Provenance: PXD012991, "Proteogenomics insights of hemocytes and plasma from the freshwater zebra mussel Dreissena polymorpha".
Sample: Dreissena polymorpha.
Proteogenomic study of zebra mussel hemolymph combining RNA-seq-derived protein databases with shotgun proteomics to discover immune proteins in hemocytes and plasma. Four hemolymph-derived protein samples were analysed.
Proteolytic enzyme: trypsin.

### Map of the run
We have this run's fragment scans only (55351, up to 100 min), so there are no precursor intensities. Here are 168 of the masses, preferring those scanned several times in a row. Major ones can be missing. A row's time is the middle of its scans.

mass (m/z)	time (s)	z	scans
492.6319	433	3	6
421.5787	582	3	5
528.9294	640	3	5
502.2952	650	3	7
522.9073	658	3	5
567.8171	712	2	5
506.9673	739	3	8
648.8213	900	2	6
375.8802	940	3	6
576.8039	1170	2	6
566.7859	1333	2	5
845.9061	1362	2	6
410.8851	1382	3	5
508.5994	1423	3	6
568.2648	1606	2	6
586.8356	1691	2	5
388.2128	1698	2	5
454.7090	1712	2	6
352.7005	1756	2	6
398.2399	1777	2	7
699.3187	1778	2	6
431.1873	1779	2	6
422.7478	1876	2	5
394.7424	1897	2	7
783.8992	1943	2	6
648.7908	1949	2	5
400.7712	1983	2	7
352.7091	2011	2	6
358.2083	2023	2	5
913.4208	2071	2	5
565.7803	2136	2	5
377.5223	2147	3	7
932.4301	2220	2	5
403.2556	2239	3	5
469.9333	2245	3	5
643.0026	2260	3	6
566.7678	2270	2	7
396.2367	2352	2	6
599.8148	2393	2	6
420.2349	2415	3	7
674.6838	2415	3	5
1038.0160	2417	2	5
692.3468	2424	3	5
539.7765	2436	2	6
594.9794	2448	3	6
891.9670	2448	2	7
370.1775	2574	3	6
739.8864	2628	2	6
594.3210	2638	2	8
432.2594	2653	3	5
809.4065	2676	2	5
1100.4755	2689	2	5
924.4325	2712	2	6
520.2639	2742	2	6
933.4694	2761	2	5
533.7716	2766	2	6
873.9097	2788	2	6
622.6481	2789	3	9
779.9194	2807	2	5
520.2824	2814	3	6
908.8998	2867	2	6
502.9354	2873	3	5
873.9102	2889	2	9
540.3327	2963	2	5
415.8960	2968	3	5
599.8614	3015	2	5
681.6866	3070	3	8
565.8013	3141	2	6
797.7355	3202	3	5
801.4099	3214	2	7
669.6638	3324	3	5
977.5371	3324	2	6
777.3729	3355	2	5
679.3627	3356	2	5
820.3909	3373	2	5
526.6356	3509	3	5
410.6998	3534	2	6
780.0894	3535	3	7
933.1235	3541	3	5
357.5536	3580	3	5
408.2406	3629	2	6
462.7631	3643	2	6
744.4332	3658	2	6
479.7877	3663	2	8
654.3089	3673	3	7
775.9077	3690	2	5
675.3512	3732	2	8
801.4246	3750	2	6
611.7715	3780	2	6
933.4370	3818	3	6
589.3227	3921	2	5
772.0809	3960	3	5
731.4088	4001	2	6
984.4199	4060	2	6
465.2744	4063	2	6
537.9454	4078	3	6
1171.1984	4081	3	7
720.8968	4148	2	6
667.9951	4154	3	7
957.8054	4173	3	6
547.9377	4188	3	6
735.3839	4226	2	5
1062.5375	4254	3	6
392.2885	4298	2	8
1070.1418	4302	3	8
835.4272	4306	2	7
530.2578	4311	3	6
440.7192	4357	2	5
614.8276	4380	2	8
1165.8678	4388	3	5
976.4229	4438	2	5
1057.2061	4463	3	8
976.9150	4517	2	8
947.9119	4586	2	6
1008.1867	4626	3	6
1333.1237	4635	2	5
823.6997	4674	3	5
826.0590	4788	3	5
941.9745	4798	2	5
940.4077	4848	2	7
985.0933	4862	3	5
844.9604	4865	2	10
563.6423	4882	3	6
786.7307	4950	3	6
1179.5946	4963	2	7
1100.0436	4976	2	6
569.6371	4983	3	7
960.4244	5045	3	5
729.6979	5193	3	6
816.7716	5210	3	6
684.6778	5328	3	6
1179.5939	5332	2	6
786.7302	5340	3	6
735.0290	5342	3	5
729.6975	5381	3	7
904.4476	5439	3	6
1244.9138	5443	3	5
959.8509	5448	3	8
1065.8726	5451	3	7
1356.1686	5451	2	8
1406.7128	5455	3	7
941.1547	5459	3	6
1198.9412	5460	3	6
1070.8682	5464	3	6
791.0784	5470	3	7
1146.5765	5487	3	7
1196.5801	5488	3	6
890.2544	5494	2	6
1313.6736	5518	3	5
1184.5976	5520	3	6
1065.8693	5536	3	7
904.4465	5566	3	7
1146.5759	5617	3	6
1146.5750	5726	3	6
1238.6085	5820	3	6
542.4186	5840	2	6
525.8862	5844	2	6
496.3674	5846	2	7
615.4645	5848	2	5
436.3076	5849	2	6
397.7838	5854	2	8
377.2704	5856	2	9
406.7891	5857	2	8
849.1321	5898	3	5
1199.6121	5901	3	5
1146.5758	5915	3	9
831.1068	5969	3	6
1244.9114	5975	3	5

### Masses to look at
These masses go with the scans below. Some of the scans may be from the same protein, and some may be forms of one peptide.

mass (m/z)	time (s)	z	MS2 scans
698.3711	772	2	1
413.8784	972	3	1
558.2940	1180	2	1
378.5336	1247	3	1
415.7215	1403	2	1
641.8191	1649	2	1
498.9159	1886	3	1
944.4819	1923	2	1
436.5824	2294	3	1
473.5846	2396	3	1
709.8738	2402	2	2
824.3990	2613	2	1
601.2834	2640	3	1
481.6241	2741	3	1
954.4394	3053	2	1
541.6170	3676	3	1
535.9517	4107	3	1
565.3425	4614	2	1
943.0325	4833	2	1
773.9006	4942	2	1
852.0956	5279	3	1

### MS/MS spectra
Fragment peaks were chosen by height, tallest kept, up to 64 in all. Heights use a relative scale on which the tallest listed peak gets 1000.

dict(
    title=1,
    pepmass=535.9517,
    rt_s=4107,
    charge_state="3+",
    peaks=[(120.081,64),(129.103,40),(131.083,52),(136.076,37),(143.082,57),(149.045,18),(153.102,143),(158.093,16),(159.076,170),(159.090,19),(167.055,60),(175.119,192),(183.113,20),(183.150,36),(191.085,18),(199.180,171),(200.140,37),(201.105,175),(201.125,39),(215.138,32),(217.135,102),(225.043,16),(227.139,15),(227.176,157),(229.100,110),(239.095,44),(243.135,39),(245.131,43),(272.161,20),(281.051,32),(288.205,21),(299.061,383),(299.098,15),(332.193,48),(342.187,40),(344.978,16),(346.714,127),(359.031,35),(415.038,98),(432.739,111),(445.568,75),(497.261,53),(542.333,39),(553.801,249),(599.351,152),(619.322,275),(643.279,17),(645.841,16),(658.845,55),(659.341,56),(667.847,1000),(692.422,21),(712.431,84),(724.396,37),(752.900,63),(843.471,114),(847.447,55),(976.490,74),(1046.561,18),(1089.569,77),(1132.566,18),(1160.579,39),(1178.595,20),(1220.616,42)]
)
First choice: TGLPMLEGDRFTLR
Estimated confidence: 0.99
Assigned peaks:
175.12,y1+
288.21,y2+
692.42,y5+
346.71,y5++
432.74,y7++
497.26,y8++
553.80,y9++
619.32,y10++
667.85,y11++
445.57,y11+++
724.40,y12++
752.90,y13++
159.08,b2+
272.16,b3+
158.09,y1-NH3+
847.45,y7-NH3+
976.49,y8-NH3+
1089.57,y9-NH3+
1220.62,y10-NH3+
658.85,y11-H2O++
659.34,y11-NH3++
131.08,a2+
201.11,internal PM-CO
215.14,internal TL
217.14,internal ML-CO
229.10,internal PM
243.14,internal LE
245.13,internal ML
342.19,internal LPM
643.28,internal PMLEGD
120.08,imm(F)

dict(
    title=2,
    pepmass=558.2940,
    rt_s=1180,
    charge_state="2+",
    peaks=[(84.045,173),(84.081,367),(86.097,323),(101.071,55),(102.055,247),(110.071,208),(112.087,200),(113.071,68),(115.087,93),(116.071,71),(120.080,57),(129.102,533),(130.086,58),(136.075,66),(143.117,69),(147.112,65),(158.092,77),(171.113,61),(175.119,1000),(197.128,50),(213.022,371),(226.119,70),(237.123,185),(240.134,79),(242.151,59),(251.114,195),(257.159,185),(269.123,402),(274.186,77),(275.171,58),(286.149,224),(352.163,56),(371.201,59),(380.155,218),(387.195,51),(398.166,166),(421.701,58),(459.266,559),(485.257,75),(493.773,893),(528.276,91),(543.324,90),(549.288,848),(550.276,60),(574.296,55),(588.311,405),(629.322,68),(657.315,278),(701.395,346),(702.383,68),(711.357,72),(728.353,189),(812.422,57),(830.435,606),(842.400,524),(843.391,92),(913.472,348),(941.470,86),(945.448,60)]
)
First choice: ERELEANVR
Estimated confidence: 0.99
Assigned peaks:
175.12,y1+
274.19,y2+
459.27,y4+
588.31,y5+
701.40,y6+
830.44,y7+
493.77,y8++
286.15,b2+
528.28,b4+
657.32,b5+
728.35,b6+
842.40,b7+
421.70,b7++
941.47,b8+
158.09,y1-NH3+
257.16,y2-NH3+
371.20,y3-NH3+
812.42,y7-H2O+
485.26,y8-NH3++
269.12,b2-NH3+
398.17,b3-NH3+
102.06,a1+
387.20,a3+
629.32,a5+
913.47,a8+
549.29,p-H2O++
84.05,imm(E-H2O)
86.10,imm(L/I)
112.09,imm(R-NH3)

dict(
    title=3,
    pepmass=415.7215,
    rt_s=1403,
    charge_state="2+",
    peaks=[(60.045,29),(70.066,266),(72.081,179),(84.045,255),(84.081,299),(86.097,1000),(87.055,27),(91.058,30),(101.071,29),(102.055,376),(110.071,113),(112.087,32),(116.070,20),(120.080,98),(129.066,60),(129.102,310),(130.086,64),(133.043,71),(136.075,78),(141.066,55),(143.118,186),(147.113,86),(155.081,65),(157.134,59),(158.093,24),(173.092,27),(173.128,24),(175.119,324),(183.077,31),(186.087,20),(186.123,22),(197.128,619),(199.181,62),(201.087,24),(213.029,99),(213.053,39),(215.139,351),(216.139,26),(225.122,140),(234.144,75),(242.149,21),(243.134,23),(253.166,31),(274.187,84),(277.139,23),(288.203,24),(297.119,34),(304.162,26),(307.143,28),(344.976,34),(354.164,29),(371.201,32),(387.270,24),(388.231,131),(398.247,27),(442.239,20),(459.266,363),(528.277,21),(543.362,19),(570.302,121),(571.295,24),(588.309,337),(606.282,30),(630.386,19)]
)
Relative to scan 2, this peptide measures about 285.14 Da lighter. The peaks in common include that scan's y1+, y2+, y4+ and y5+. Moved by the same mass: that scan's b4+ to 243.13 (b2+ here).
First choice: ELEANVR
Estimated confidence: 0.98
Assigned peaks:
175.12,y1+
274.19,y2+
388.23,y3+
459.27,y4+
588.31,y5+
243.13,b2+
158.09,y1-NH3+
371.20,y3-NH3+
442.24,y4-NH3+
570.30,y5-H2O+
225.12,b2-H2O+
354.16,b3-H2O+
102.06,a1+
215.14,a2+
173.09,internal EA-CO
183.08,internal EA-H2O
186.09,internal AN
201.09,internal EA
72.08,imm(V)
84.05,imm(E-H2O)
86.10,imm(L/I)
87.06,imm(N)
112.09,imm(R-NH3)

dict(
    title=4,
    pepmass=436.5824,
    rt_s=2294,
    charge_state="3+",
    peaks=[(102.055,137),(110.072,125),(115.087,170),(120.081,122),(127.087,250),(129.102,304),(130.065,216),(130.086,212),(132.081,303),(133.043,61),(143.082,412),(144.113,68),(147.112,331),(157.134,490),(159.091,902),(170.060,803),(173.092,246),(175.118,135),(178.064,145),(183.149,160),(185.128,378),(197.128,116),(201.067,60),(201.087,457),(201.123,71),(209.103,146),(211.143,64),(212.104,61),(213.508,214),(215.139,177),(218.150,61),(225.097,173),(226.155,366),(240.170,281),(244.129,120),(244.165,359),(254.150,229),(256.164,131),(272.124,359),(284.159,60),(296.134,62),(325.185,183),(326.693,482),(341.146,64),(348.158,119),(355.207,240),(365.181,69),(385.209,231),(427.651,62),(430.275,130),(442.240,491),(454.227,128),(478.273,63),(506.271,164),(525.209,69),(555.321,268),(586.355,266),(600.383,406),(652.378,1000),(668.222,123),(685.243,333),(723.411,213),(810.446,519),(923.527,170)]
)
First choice: IAAEISAPLSHAK
Estimated confidence: 0.99
Assigned peaks:
147.11,y1+
218.15,y2+
355.21,y3+
442.24,y4+
555.32,y5+
652.38,y6+
326.69,y6++
723.41,y7+
810.45,y8+
923.53,y9+
185.13,b2+
256.16,b3+
385.21,b4+
129.10,y1-H2O+
130.09,y1-NH3+
201.12,y2-NH3+
157.13,a2+
272.12,internal AAE
296.13,internal SHA
506.27,internal PLSHA
102.06,imm(E)
110.07,imm(H)

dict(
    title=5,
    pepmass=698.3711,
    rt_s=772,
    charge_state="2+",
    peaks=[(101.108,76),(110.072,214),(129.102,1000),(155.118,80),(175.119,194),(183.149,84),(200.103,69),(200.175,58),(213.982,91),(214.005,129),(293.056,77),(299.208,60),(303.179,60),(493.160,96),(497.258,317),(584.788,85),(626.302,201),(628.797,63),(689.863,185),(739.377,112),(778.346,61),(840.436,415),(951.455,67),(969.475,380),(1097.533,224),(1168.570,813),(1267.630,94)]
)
First choice: KVAQETLEGHQR
Estimated confidence: 0.99
Assigned peaks:
175.12,y1+
303.18,y2+
497.26,y4+
626.30,y5+
739.38,y6+
840.44,y7+
969.48,y8+
1097.53,y9+
1168.57,y10+
584.79,y10++
1267.63,y11+
299.21,b3+
951.46,y8-H2O+
101.11,a1+
200.18,a2+
689.86,p-NH3++
200.10,internal AQ
110.07,imm(H)

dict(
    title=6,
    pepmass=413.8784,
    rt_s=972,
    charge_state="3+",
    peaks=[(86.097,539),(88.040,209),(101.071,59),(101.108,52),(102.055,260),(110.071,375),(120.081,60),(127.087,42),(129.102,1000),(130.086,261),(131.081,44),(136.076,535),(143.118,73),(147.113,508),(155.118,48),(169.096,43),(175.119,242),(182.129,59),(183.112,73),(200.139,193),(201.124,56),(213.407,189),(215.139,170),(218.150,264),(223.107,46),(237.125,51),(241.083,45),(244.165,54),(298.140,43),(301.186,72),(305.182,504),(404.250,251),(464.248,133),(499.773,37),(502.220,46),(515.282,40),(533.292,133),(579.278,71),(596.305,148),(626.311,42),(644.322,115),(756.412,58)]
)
First choice: KATYDQEVSAK
Estimated confidence: 0.99
Assigned peaks:
147.11,y1+
218.15,y2+
305.18,y3+
404.25,y4+
533.29,y5+
200.14,b2+
301.19,b3+
464.25,b4+
579.28,b5+
129.10,y1-H2O+
130.09,y1-NH3+
201.12,y2-NH3+
515.28,y5-H2O+
644.32,y6-NH3+
182.13,b2-H2O+
183.11,b2-NH3+
101.11,a1+
88.04,imm(D)
101.07,imm(Q)
102.06,imm(E)
136.08,imm(Y)

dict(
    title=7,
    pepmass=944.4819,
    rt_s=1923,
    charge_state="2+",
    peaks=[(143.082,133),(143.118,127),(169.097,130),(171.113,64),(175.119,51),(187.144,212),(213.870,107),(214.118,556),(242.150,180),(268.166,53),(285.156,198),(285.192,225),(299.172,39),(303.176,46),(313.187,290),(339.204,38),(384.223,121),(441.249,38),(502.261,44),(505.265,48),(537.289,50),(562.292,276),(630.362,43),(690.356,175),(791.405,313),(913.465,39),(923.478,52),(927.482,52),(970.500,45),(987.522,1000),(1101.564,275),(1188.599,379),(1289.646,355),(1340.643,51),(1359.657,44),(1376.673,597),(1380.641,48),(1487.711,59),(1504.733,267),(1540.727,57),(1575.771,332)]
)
First choice: AAAVAQSTSNPVTQGTTGAR
Estimated confidence: 0.99
Assigned peaks:
175.12,y1+
303.18,y3+
562.29,y6+
690.36,y7+
791.41,y8+
987.52,y10+
1101.56,y11+
1188.60,y12+
1289.65,y13+
1376.67,y14+
1504.73,y15+
1575.77,y16+
143.08,b2+
214.12,b3+
313.19,b4+
384.22,b5+
970.50,y10-NH3+
1359.66,y14-NH3+
1487.71,y15-NH3+
285.19,a4+
143.12,internal AV-CO
171.11,internal AV
242.15,internal AAV
299.17,internal VAQ

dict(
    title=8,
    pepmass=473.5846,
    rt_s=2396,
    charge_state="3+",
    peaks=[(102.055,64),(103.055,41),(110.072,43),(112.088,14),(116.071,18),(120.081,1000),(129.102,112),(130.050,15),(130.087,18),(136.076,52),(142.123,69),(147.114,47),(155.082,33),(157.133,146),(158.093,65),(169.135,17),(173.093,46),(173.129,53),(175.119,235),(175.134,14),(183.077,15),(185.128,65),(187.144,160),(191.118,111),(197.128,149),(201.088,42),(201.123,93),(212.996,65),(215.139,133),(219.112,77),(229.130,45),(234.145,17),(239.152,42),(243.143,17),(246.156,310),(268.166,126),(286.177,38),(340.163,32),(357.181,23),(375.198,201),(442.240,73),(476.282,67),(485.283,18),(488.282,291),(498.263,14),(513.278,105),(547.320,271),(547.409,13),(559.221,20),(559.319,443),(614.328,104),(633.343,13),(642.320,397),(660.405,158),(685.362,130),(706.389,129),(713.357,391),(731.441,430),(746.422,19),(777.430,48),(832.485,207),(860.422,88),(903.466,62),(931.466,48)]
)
First choice: VRGEAEAFAIEAR
Estimated confidence: 0.99
Assigned peaks:
175.12,y1+
246.16,y2+
375.20,y3+
488.28,y4+
559.32,y5+
706.39,y6+
777.43,y7+
442.24,b4+
513.28,b5+
642.32,b6+
713.36,b7+
357.18,b7++
860.42,b8+
931.47,b9+
158.09,y1-NH3+
229.13,y2-NH3+
239.15,b2-NH3+
120.08,b2-NH3++
485.28,a5+
614.33,a6+
685.36,a7+
903.47,a9+
157.13,internal AI-CO
173.09,internal EA-CO
183.08,internal EA-H2O
185.13,internal AI
191.12,internal AF-CO
201.09,internal EA
219.11,internal AF
102.06,imm(E)
112.09,imm(R-NH3)

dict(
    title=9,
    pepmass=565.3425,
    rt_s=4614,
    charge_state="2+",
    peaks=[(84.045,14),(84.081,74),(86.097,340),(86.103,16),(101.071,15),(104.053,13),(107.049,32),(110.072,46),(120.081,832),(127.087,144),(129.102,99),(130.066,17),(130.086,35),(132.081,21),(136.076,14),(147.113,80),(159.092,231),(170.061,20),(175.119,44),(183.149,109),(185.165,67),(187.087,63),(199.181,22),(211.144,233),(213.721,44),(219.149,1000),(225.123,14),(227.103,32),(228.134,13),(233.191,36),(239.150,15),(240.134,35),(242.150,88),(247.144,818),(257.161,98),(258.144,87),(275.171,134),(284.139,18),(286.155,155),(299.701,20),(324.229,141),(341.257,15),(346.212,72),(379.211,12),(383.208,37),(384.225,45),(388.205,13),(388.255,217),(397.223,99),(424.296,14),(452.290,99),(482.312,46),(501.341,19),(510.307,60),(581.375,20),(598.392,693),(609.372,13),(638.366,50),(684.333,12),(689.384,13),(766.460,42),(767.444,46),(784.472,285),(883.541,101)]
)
First choice: VFVWPIIQK
Estimated confidence: 0.99
Assigned peaks:
147.11,y1+
275.17,y2+
388.26,y3+
501.34,y4+
598.39,y5+
299.70,y5++
784.47,y6+
883.54,y7+
247.14,b2+
346.21,b3+
129.10,y1-H2O+
130.09,y1-NH3+
257.16,y2-H2O+
258.14,y2-NH3+
767.44,y6-NH3+
384.23,y6-NH3++
219.15,a2+
183.15,internal PI-CO
211.14,internal PI
242.15,internal IQ
284.14,internal WP
286.16,internal VW
324.23,internal PII
383.21,internal VWP
397.22,internal WPI
452.29,internal PIIQ
510.31,internal WPII
84.05,imm(Q-NH3)
84.08,imm(K-NH3)
86.10,imm(L/I)
101.07,imm(Q)
120.08,imm(F)
159.09,imm(W)

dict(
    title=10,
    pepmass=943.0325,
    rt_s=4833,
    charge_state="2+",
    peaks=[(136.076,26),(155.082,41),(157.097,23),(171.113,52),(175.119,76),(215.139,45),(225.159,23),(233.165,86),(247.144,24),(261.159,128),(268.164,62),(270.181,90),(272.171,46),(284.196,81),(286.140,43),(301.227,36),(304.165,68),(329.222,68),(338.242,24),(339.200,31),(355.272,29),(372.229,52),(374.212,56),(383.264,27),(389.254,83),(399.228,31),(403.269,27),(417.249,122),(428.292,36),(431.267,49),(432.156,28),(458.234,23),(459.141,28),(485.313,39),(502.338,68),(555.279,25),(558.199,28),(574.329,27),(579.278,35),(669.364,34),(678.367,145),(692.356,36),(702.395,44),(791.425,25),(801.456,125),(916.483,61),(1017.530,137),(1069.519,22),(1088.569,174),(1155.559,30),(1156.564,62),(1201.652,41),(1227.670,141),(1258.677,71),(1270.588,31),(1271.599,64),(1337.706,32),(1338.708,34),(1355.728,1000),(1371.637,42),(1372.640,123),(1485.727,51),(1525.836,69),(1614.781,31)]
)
First choice: LFVGLPGLATDVQTVAQR
Estimated confidence: 0.99
Assigned peaks:
175.12,y1+
374.21,y3+
574.33,y5+
702.40,y6+
801.46,y7+
916.48,y8+
1017.53,y9+
1088.57,y10+
1201.65,y11+
1258.68,y12+
1355.73,y13+
678.37,y13++
1525.84,y15+
261.16,b2+
417.25,b4+
1337.71,y13-H2O+
1338.71,y13-NH3+
669.36,y13-H2O++
233.17,a2+
389.25,a4+
155.08,internal PG
157.10,internal VG
247.14,internal FV
268.16,internal GLP
304.17,internal FVG
339.20,internal PGLA
555.28,internal PGLATD
Probable second peptide in the scan: IGVELTDSNYVLLC[+57.0215]MR (2+, m/z 941.97): b2+ 171.11, b3+ 270.18, y5+ 692.36, y6+ 791.43, y9+ 1155.56, y10+ 1270.59, y11+ 1371.64

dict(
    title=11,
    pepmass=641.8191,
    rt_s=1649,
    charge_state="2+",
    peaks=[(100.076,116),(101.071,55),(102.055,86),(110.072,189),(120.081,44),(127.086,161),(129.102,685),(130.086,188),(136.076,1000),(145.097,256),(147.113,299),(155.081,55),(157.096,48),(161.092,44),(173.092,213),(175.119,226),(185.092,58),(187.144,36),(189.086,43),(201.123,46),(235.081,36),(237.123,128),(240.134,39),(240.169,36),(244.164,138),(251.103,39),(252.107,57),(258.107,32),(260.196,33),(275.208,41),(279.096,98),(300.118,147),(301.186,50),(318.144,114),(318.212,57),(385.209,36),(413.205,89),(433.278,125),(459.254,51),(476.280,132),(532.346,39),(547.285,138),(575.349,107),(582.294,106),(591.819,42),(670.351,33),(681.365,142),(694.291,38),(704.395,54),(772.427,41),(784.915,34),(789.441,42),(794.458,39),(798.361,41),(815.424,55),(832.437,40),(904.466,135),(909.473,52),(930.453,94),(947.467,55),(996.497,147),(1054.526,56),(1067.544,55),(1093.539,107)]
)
First choice: ATYDQEVSAK[+43.0058]K
Estimated confidence: 0.90
Assigned peaks:
147.11,y1+
318.21,y2+
476.28,y4+
575.35,y5+
704.40,y6+
832.44,y7+
947.47,y8+
173.09,b2+
129.10,y1-H2O+
130.09,y1-NH3+
301.19,y2-NH3+
459.25,y4-NH3+
815.42,y7-NH3+
930.45,y8-NH3+
155.08,b2-H2O+
318.14,b3-H2O+
145.10,a2+
251.10,internal YD-CO
258.11,internal QE
279.10,internal YD
101.07,imm(Q)
102.06,imm(E)
136.08,imm(Y)

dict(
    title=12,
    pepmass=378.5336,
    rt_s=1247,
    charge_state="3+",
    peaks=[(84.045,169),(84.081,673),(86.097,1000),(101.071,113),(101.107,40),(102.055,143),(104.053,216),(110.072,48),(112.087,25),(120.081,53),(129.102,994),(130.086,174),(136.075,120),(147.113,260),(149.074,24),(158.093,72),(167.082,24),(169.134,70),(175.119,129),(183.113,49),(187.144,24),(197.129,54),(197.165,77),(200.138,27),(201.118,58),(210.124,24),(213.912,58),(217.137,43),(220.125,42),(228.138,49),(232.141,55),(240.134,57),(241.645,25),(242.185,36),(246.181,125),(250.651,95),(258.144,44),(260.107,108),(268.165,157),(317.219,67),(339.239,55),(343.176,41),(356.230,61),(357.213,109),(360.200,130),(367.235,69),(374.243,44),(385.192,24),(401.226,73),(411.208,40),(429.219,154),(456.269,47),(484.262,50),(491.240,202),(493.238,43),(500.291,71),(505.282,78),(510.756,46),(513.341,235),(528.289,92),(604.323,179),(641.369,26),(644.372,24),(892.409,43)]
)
First choice: IKEEEMQVK
Estimated confidence: 0.99
Assigned peaks:
147.11,y1+
246.18,y2+
374.24,y3+
505.28,y4+
892.41,y7+
510.76,y8++
242.19,b2+
129.10,y1-H2O+
130.09,y1-NH3+
356.23,y3-H2O+
357.21,y3-NH3+
84.05,imm(E-H2O)
84.08,imm(K-NH3)
86.10,imm(L/I)
101.07,imm(Q)
101.11,imm(K)
102.06,imm(E)
104.05,imm(M)

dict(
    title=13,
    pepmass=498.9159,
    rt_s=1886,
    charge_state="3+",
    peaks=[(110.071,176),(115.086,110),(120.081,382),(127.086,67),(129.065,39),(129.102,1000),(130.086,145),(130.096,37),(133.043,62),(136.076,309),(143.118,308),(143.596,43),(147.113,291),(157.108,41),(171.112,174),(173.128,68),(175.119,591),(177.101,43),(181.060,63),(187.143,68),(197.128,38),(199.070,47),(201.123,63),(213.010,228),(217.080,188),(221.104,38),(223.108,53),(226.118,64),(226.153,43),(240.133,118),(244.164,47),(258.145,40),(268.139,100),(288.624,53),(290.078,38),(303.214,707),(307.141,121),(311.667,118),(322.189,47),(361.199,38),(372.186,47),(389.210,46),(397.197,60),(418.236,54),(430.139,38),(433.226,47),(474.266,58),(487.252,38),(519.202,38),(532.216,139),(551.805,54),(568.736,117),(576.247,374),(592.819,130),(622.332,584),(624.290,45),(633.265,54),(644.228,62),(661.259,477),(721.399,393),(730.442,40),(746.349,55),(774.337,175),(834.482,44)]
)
First choice: KGDAC[+57.0215]EIVGFDKR
Estimated confidence: 0.99
Assigned peaks:
175.12,y1+
303.21,y2+
418.24,y3+
622.33,y5+
311.67,y5++
721.40,y6+
361.20,y6++
834.48,y7+
372.19,b4+
532.22,b5+
661.26,b6+
774.34,b7+
157.11,y1-H2O+
143.60,y2-NH3++
644.23,b6-NH3+
633.27,a6+
746.35,a7+
290.08,internal C[+57.0215]E
120.08,imm(F)
133.04,imm(C(cam))

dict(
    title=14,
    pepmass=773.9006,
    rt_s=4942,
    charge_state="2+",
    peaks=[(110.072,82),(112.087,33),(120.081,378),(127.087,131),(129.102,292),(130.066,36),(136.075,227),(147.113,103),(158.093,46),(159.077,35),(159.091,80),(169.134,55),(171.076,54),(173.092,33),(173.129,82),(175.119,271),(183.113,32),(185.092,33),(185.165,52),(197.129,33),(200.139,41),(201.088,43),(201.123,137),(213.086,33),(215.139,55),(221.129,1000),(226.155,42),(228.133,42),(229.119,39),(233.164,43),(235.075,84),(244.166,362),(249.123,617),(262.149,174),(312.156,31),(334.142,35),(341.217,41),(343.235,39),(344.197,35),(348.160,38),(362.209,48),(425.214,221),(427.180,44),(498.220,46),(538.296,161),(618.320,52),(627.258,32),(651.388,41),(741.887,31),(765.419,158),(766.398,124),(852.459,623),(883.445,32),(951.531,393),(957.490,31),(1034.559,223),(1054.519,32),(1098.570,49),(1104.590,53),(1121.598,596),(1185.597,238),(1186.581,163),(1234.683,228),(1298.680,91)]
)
First choice: TFLSM[+15.9949]VSNLLYSR
Estimated confidence: 0.99
Assigned peaks:
175.12,y1+
262.15,y2+
425.21,y3+
538.30,y4+
651.39,y5+
765.42,y6+
852.46,y7+
951.53,y8+
1098.57,y9+
1185.60,y10+
1298.68,y11+
249.12,b2+
362.21,b3+
158.09,y1-NH3+
1034.56,y9-CH4SO+
1121.60,y10-CH4SO+
1234.68,y11-CH4SO+
344.20,b3-H2O+
1104.59,b10-H2O+
221.13,a2+
173.13,internal LS-CO
183.11,internal LS-H2O
200.14,internal NL-CO
201.12,internal LS
228.13,internal NL
235.08,internal SM[+15.9949]
334.14,internal SM[+15.9949]V
341.22,internal NLL
348.16,internal LSM[+15.9949]
112.09,imm(R-NH3)
120.08,imm(F)
136.08,imm(Y)

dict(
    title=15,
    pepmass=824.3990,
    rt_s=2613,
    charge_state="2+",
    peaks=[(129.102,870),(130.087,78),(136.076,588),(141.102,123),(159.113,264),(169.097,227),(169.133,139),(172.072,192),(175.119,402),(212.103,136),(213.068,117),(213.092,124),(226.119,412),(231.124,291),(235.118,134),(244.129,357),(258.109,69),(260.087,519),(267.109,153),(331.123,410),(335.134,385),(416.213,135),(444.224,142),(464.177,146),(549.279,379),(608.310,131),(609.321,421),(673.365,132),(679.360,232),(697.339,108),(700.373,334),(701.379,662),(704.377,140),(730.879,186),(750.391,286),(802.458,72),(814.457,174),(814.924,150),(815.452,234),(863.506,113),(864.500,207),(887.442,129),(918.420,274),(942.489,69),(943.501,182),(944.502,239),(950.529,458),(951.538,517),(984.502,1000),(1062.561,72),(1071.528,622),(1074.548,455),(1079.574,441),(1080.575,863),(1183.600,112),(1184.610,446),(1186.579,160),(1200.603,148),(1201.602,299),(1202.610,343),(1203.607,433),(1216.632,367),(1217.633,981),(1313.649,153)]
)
First choice: NGYELSPHAAANFTR
Estimated confidence: 0.99
Assigned peaks:
175.12,y1+
608.31,y5+
679.36,y6+
750.39,y7+
887.44,y8+
444.22,y8++
984.50,y9+
1071.53,y10+
1184.61,y11+
1313.65,y12+
172.07,b2+
335.13,b3+
464.18,b4+
136.08,imm(Y)

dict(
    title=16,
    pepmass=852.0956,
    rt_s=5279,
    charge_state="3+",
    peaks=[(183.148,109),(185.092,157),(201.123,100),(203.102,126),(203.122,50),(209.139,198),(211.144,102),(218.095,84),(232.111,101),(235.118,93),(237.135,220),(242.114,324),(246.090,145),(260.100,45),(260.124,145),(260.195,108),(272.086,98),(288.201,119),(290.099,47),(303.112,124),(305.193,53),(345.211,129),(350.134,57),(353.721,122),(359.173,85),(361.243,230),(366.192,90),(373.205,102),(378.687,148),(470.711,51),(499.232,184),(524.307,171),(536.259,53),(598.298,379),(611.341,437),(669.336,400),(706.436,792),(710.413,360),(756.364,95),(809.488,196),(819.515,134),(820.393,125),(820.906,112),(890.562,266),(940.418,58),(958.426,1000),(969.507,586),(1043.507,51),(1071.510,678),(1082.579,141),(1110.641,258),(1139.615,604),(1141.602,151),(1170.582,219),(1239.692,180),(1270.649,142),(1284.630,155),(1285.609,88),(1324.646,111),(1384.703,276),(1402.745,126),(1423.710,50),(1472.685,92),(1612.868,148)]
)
First choice: HVFDVASSDLVNMGIC[+57.0215]VVSYTLK
Estimated confidence: 0.99
Assigned peaks:
260.20,y2+
361.24,y3+
524.31,y4+
611.34,y5+
710.41,y6+
809.49,y7+
969.51,y8+
1082.58,y9+
1139.62,y10+
1270.65,y11+
1384.70,y12+
237.14,b2+
499.23,b4+
598.30,b5+
669.34,b6+
756.36,b7+
378.69,b7++
958.43,b9+
1071.51,b10+
536.26,b10++
1170.58,b11+
1284.63,b12+
1472.69,b14+
366.19,b3-H2O+
940.42,b9-H2O+
470.71,b9-H2O++
209.14,a2+
218.10,internal NM-CO
246.09,internal NM
272.09,internal SSD-H2O
290.10,internal SSD
303.11,internal NMG
359.17,internal C[+57.0215]VV

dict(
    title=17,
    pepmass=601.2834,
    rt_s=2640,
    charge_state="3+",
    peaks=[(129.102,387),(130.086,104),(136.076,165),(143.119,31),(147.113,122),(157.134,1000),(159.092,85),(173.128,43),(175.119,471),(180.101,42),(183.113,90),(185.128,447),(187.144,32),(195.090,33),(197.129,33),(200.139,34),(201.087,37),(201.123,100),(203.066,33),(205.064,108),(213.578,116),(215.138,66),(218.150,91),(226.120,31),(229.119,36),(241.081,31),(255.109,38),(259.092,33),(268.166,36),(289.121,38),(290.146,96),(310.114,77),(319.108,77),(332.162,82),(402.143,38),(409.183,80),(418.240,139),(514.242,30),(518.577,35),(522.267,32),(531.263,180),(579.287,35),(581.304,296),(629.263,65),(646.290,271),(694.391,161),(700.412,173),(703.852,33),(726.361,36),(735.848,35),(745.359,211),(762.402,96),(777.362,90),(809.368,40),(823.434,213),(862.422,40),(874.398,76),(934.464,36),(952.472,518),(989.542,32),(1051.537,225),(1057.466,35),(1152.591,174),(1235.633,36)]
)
First choice: AIM[+15.9949]GNM[+15.9949]TVEEIYKDR
Estimated confidence: 0.90
Assigned peaks:
175.12,y1+
290.15,y2+
418.24,y3+
581.30,y4+
694.39,y5+
823.43,y6+
952.47,y7+
1051.54,y8+
1152.59,y9+
735.85,y12++
809.37,y13++
185.13,b2+
332.16,b3+
934.46,y7-H2O+
1235.63,y10-CH4SO+
703.85,y12-CH4SO++
777.36,y13-CH4SO++
268.17,b3-CH4SO+
157.13,a2+
173.13,internal TV-CO
183.11,internal TV-H2O
201.12,internal TV
205.06,internal M[+15.9949]G
229.12,internal VE
241.08,internal EE-H2O
259.09,internal EE
319.11,internal M[+15.9949]GN
136.08,imm(Y)

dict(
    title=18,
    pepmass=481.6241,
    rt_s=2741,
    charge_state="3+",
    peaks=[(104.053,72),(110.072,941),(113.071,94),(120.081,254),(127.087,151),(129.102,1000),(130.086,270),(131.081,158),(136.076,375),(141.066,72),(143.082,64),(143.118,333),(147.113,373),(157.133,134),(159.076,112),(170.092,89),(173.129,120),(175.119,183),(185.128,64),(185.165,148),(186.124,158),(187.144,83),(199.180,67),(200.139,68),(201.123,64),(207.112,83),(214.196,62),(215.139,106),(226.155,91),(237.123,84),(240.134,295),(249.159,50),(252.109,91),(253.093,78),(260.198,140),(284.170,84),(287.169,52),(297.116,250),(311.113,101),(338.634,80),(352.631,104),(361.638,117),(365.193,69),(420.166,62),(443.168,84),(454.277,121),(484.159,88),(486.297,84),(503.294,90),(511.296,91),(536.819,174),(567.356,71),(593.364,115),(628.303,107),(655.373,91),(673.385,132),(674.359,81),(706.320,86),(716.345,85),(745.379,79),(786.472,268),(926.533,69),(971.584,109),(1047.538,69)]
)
First choice: GTVLTGKLEQGVIK
Estimated confidence: 0.99
Assigned peaks:
147.11,y1+
260.20,y2+
673.39,y6+
786.47,y7+
971.58,y9+
486.30,y9++
536.82,y10++
593.36,y11++
159.08,b2+
129.10,y1-H2O+
130.09,y1-NH3+
655.37,y6-H2O+
141.07,b2-H2O+
240.13,b3-H2O+
131.08,a2+
287.17,internal TGK

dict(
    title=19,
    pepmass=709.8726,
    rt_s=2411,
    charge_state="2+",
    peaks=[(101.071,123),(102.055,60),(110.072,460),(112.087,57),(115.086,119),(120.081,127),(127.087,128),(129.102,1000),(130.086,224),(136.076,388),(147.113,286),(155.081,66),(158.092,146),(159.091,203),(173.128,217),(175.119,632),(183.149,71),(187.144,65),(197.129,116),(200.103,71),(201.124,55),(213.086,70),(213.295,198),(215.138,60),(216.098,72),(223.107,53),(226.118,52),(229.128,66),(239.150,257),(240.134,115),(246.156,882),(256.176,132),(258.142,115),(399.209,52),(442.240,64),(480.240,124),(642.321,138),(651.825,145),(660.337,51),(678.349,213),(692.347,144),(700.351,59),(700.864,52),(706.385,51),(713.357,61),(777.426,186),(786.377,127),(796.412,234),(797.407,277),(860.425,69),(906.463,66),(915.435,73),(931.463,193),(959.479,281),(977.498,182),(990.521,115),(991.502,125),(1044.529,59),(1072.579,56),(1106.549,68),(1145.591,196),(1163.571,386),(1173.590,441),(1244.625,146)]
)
Same neutral mass as scan 8, at another charge and at about the same time. Recurring here: that scan's b6+, b7+, b8+, b9+, y1+, y2+, y6+ and y7+.
First choice: VRGEAEAFAIEAR
Estimated confidence: 0.99
Assigned peaks:
175.12,y1+
246.16,y2+
706.39,y6+
777.43,y7+
906.46,y8+
977.50,y9+
1106.55,y10+
1163.57,y11+
660.34,y12++
256.18,b2+
442.24,b4+
642.32,b6+
713.36,b7+
860.43,b8+
931.46,b9+
1173.59,b11+
1244.63,b12+
158.09,y1-NH3+
229.13,y2-NH3+
651.83,y12-NH3++
239.15,b2-NH3+
1145.59,a11+
700.86,p-H2O++
102.06,imm(E)
112.09,imm(R-NH3)
120.08,imm(F)

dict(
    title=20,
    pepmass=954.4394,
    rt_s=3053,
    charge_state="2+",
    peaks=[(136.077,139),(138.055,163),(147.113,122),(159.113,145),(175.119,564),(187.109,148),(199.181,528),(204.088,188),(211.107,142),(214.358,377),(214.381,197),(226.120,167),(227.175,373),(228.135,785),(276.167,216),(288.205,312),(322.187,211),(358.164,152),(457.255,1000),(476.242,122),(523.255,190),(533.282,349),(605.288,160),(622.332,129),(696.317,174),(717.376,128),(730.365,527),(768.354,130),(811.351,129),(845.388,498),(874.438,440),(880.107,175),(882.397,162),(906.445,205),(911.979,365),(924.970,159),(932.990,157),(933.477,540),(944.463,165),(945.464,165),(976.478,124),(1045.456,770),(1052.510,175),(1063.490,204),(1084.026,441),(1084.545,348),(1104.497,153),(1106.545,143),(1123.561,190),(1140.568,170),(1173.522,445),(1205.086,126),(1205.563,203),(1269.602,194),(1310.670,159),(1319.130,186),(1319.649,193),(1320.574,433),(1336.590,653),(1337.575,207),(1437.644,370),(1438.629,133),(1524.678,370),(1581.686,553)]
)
First choice: LNVGSTYQYNYEAETR
Estimated confidence: 0.99
Assigned peaks:
175.12,y1+
276.17,y2+
476.24,y4+
605.29,y5+
768.35,y6+
882.40,y7+
1045.46,y8+
1173.52,y9+
1336.59,y10+
1437.64,y11+
1524.68,y12+
1581.69,y13+
228.14,b2+
211.11,b2-NH3+
136.08,imm(Y)

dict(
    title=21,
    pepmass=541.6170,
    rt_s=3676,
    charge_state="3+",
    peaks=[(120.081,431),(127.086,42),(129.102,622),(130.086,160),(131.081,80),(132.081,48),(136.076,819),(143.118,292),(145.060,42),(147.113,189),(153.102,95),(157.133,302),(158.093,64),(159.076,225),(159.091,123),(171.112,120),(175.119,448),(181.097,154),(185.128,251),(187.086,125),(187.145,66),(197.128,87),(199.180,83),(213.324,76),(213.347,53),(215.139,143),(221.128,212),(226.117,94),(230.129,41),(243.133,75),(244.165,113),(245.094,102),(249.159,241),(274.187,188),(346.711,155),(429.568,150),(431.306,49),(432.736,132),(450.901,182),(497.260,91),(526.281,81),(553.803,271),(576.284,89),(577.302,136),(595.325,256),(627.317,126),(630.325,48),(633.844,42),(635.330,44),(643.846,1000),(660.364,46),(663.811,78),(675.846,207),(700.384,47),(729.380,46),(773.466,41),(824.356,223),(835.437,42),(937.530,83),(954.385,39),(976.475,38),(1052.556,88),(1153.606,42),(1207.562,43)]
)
First choice: TGLPM[+15.9949]LEGDRFTLR isolated at M+1
Estimated confidence: 0.99
Assigned peaks:
175.12,y1+
346.71,y5++
432.74,y7++
497.26,y8++
553.80,y9++
627.32,y10++
675.85,y11++
450.90,y11+++
159.08,b2+
158.09,y1-NH3+
976.48,y8-NH3+
643.85,y11-CH4SO++
131.08,a2+
244.17,a3+
120.08,imm(F)

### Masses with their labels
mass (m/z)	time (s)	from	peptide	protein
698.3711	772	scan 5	KVAQETLEGHQR	Band 7 domain-containing protein (A0A9D4FI36)
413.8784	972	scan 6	KATYDQEVSAK	Band 7 domain-containing protein (A0A9D4FI36)
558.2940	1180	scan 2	ERELEANVR	Band 7 domain-containing protein (A0A9D4FI36)
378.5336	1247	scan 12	IKEEEMQVK	Band 7 domain-containing protein (A0A9D4FI36)
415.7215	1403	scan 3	ELEANVR	Band 7 domain-containing protein (A0A9D4FI36)
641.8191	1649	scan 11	ATYDQEVSAK[+43.0058]K	Band 7 domain-containing protein (A0A9D4FI36)
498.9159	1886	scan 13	KGDAC[+57.0215]EIVGFDKR	Elongation factor Tu (A0A9D4GGW5)
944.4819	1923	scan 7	AAAVAQSTSNPVTQGTTGAR	Casein kinase I isoform alpha (A0A9D4IJT7)
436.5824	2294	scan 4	IAAEISAPLSHAK	Band 7 domain-containing protein (A0A9D4FI36)
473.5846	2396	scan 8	VRGEAEAFAIEAR	Band 7 domain-containing protein (A0A9D4FI36)
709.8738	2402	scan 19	VRGEAEAFAIEAR	Band 7 domain-containing protein (A0A9D4FI36)
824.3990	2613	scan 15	NGYELSPHAAANFTR	Proteasome subunit beta (A0A9D4NQJ9)
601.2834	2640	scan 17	AIM[+15.9949]GNM[+15.9949]TVEEIYKDR	Band 7 domain-containing protein (A0A9D4FI36)
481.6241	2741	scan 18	GTVLTGKLEQGVIK	Elongation factor Tu (A0A9D4GGW5)
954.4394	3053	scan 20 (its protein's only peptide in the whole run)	LNVGSTYQYNYEAETR	Vitellogenin domain-containing protein (A0A9D4HGC0) (rests on one peptide)
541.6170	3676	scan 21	TGLPM[+15.9949]LEGDRFTLR isolated at M+1	Elongation factor Tu (A0A9D4GGW5)
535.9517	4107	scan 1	TGLPMLEGDRFTLR	Elongation factor Tu (A0A9D4GGW5)
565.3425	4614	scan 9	VFVWPIIQK	Band 7 domain-containing protein (A0A9D4FI36)
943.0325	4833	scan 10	LFVGLPGLATDVQTVAQR	Proteasome subunit beta (A0A9D4HEI1)
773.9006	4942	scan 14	TFLSM[+15.9949]VSNLLYSR	Proteasome subunit beta (A0A9D4HEI1)
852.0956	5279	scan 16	HVFDVASSDLVNMGIC[+57.0215]VVSYTLK	Band 7 domain-containing protein (A0A9D4FI36)

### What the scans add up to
- Scans 1, 13, 18 and 21: 3 peptides of Elongation factor Tu (DPMN_118685, A0A9D4GGW5). These scans cover residues 271-297 and 410-423 of its 465 residues.
- Scans 2, 3, 4, 5, 6, 8, 9, 11, 12, 16, 17 and 19: 11 peptides of Band 7 domain-containing protein (DPMN_150656, A0A9D4FI36). These scans cover residues 30-38, 99-125, 131-153, 221-232, 250-258, 277-285, 319-331 and 365-377 of its 428 residues.
- Scans 10 and 14: 2 peptides of Proteasome subunit beta (DPMN_057576, A0A9D4HEI1). These scans cover residues 49-66 and 86-98 of its 205 residues.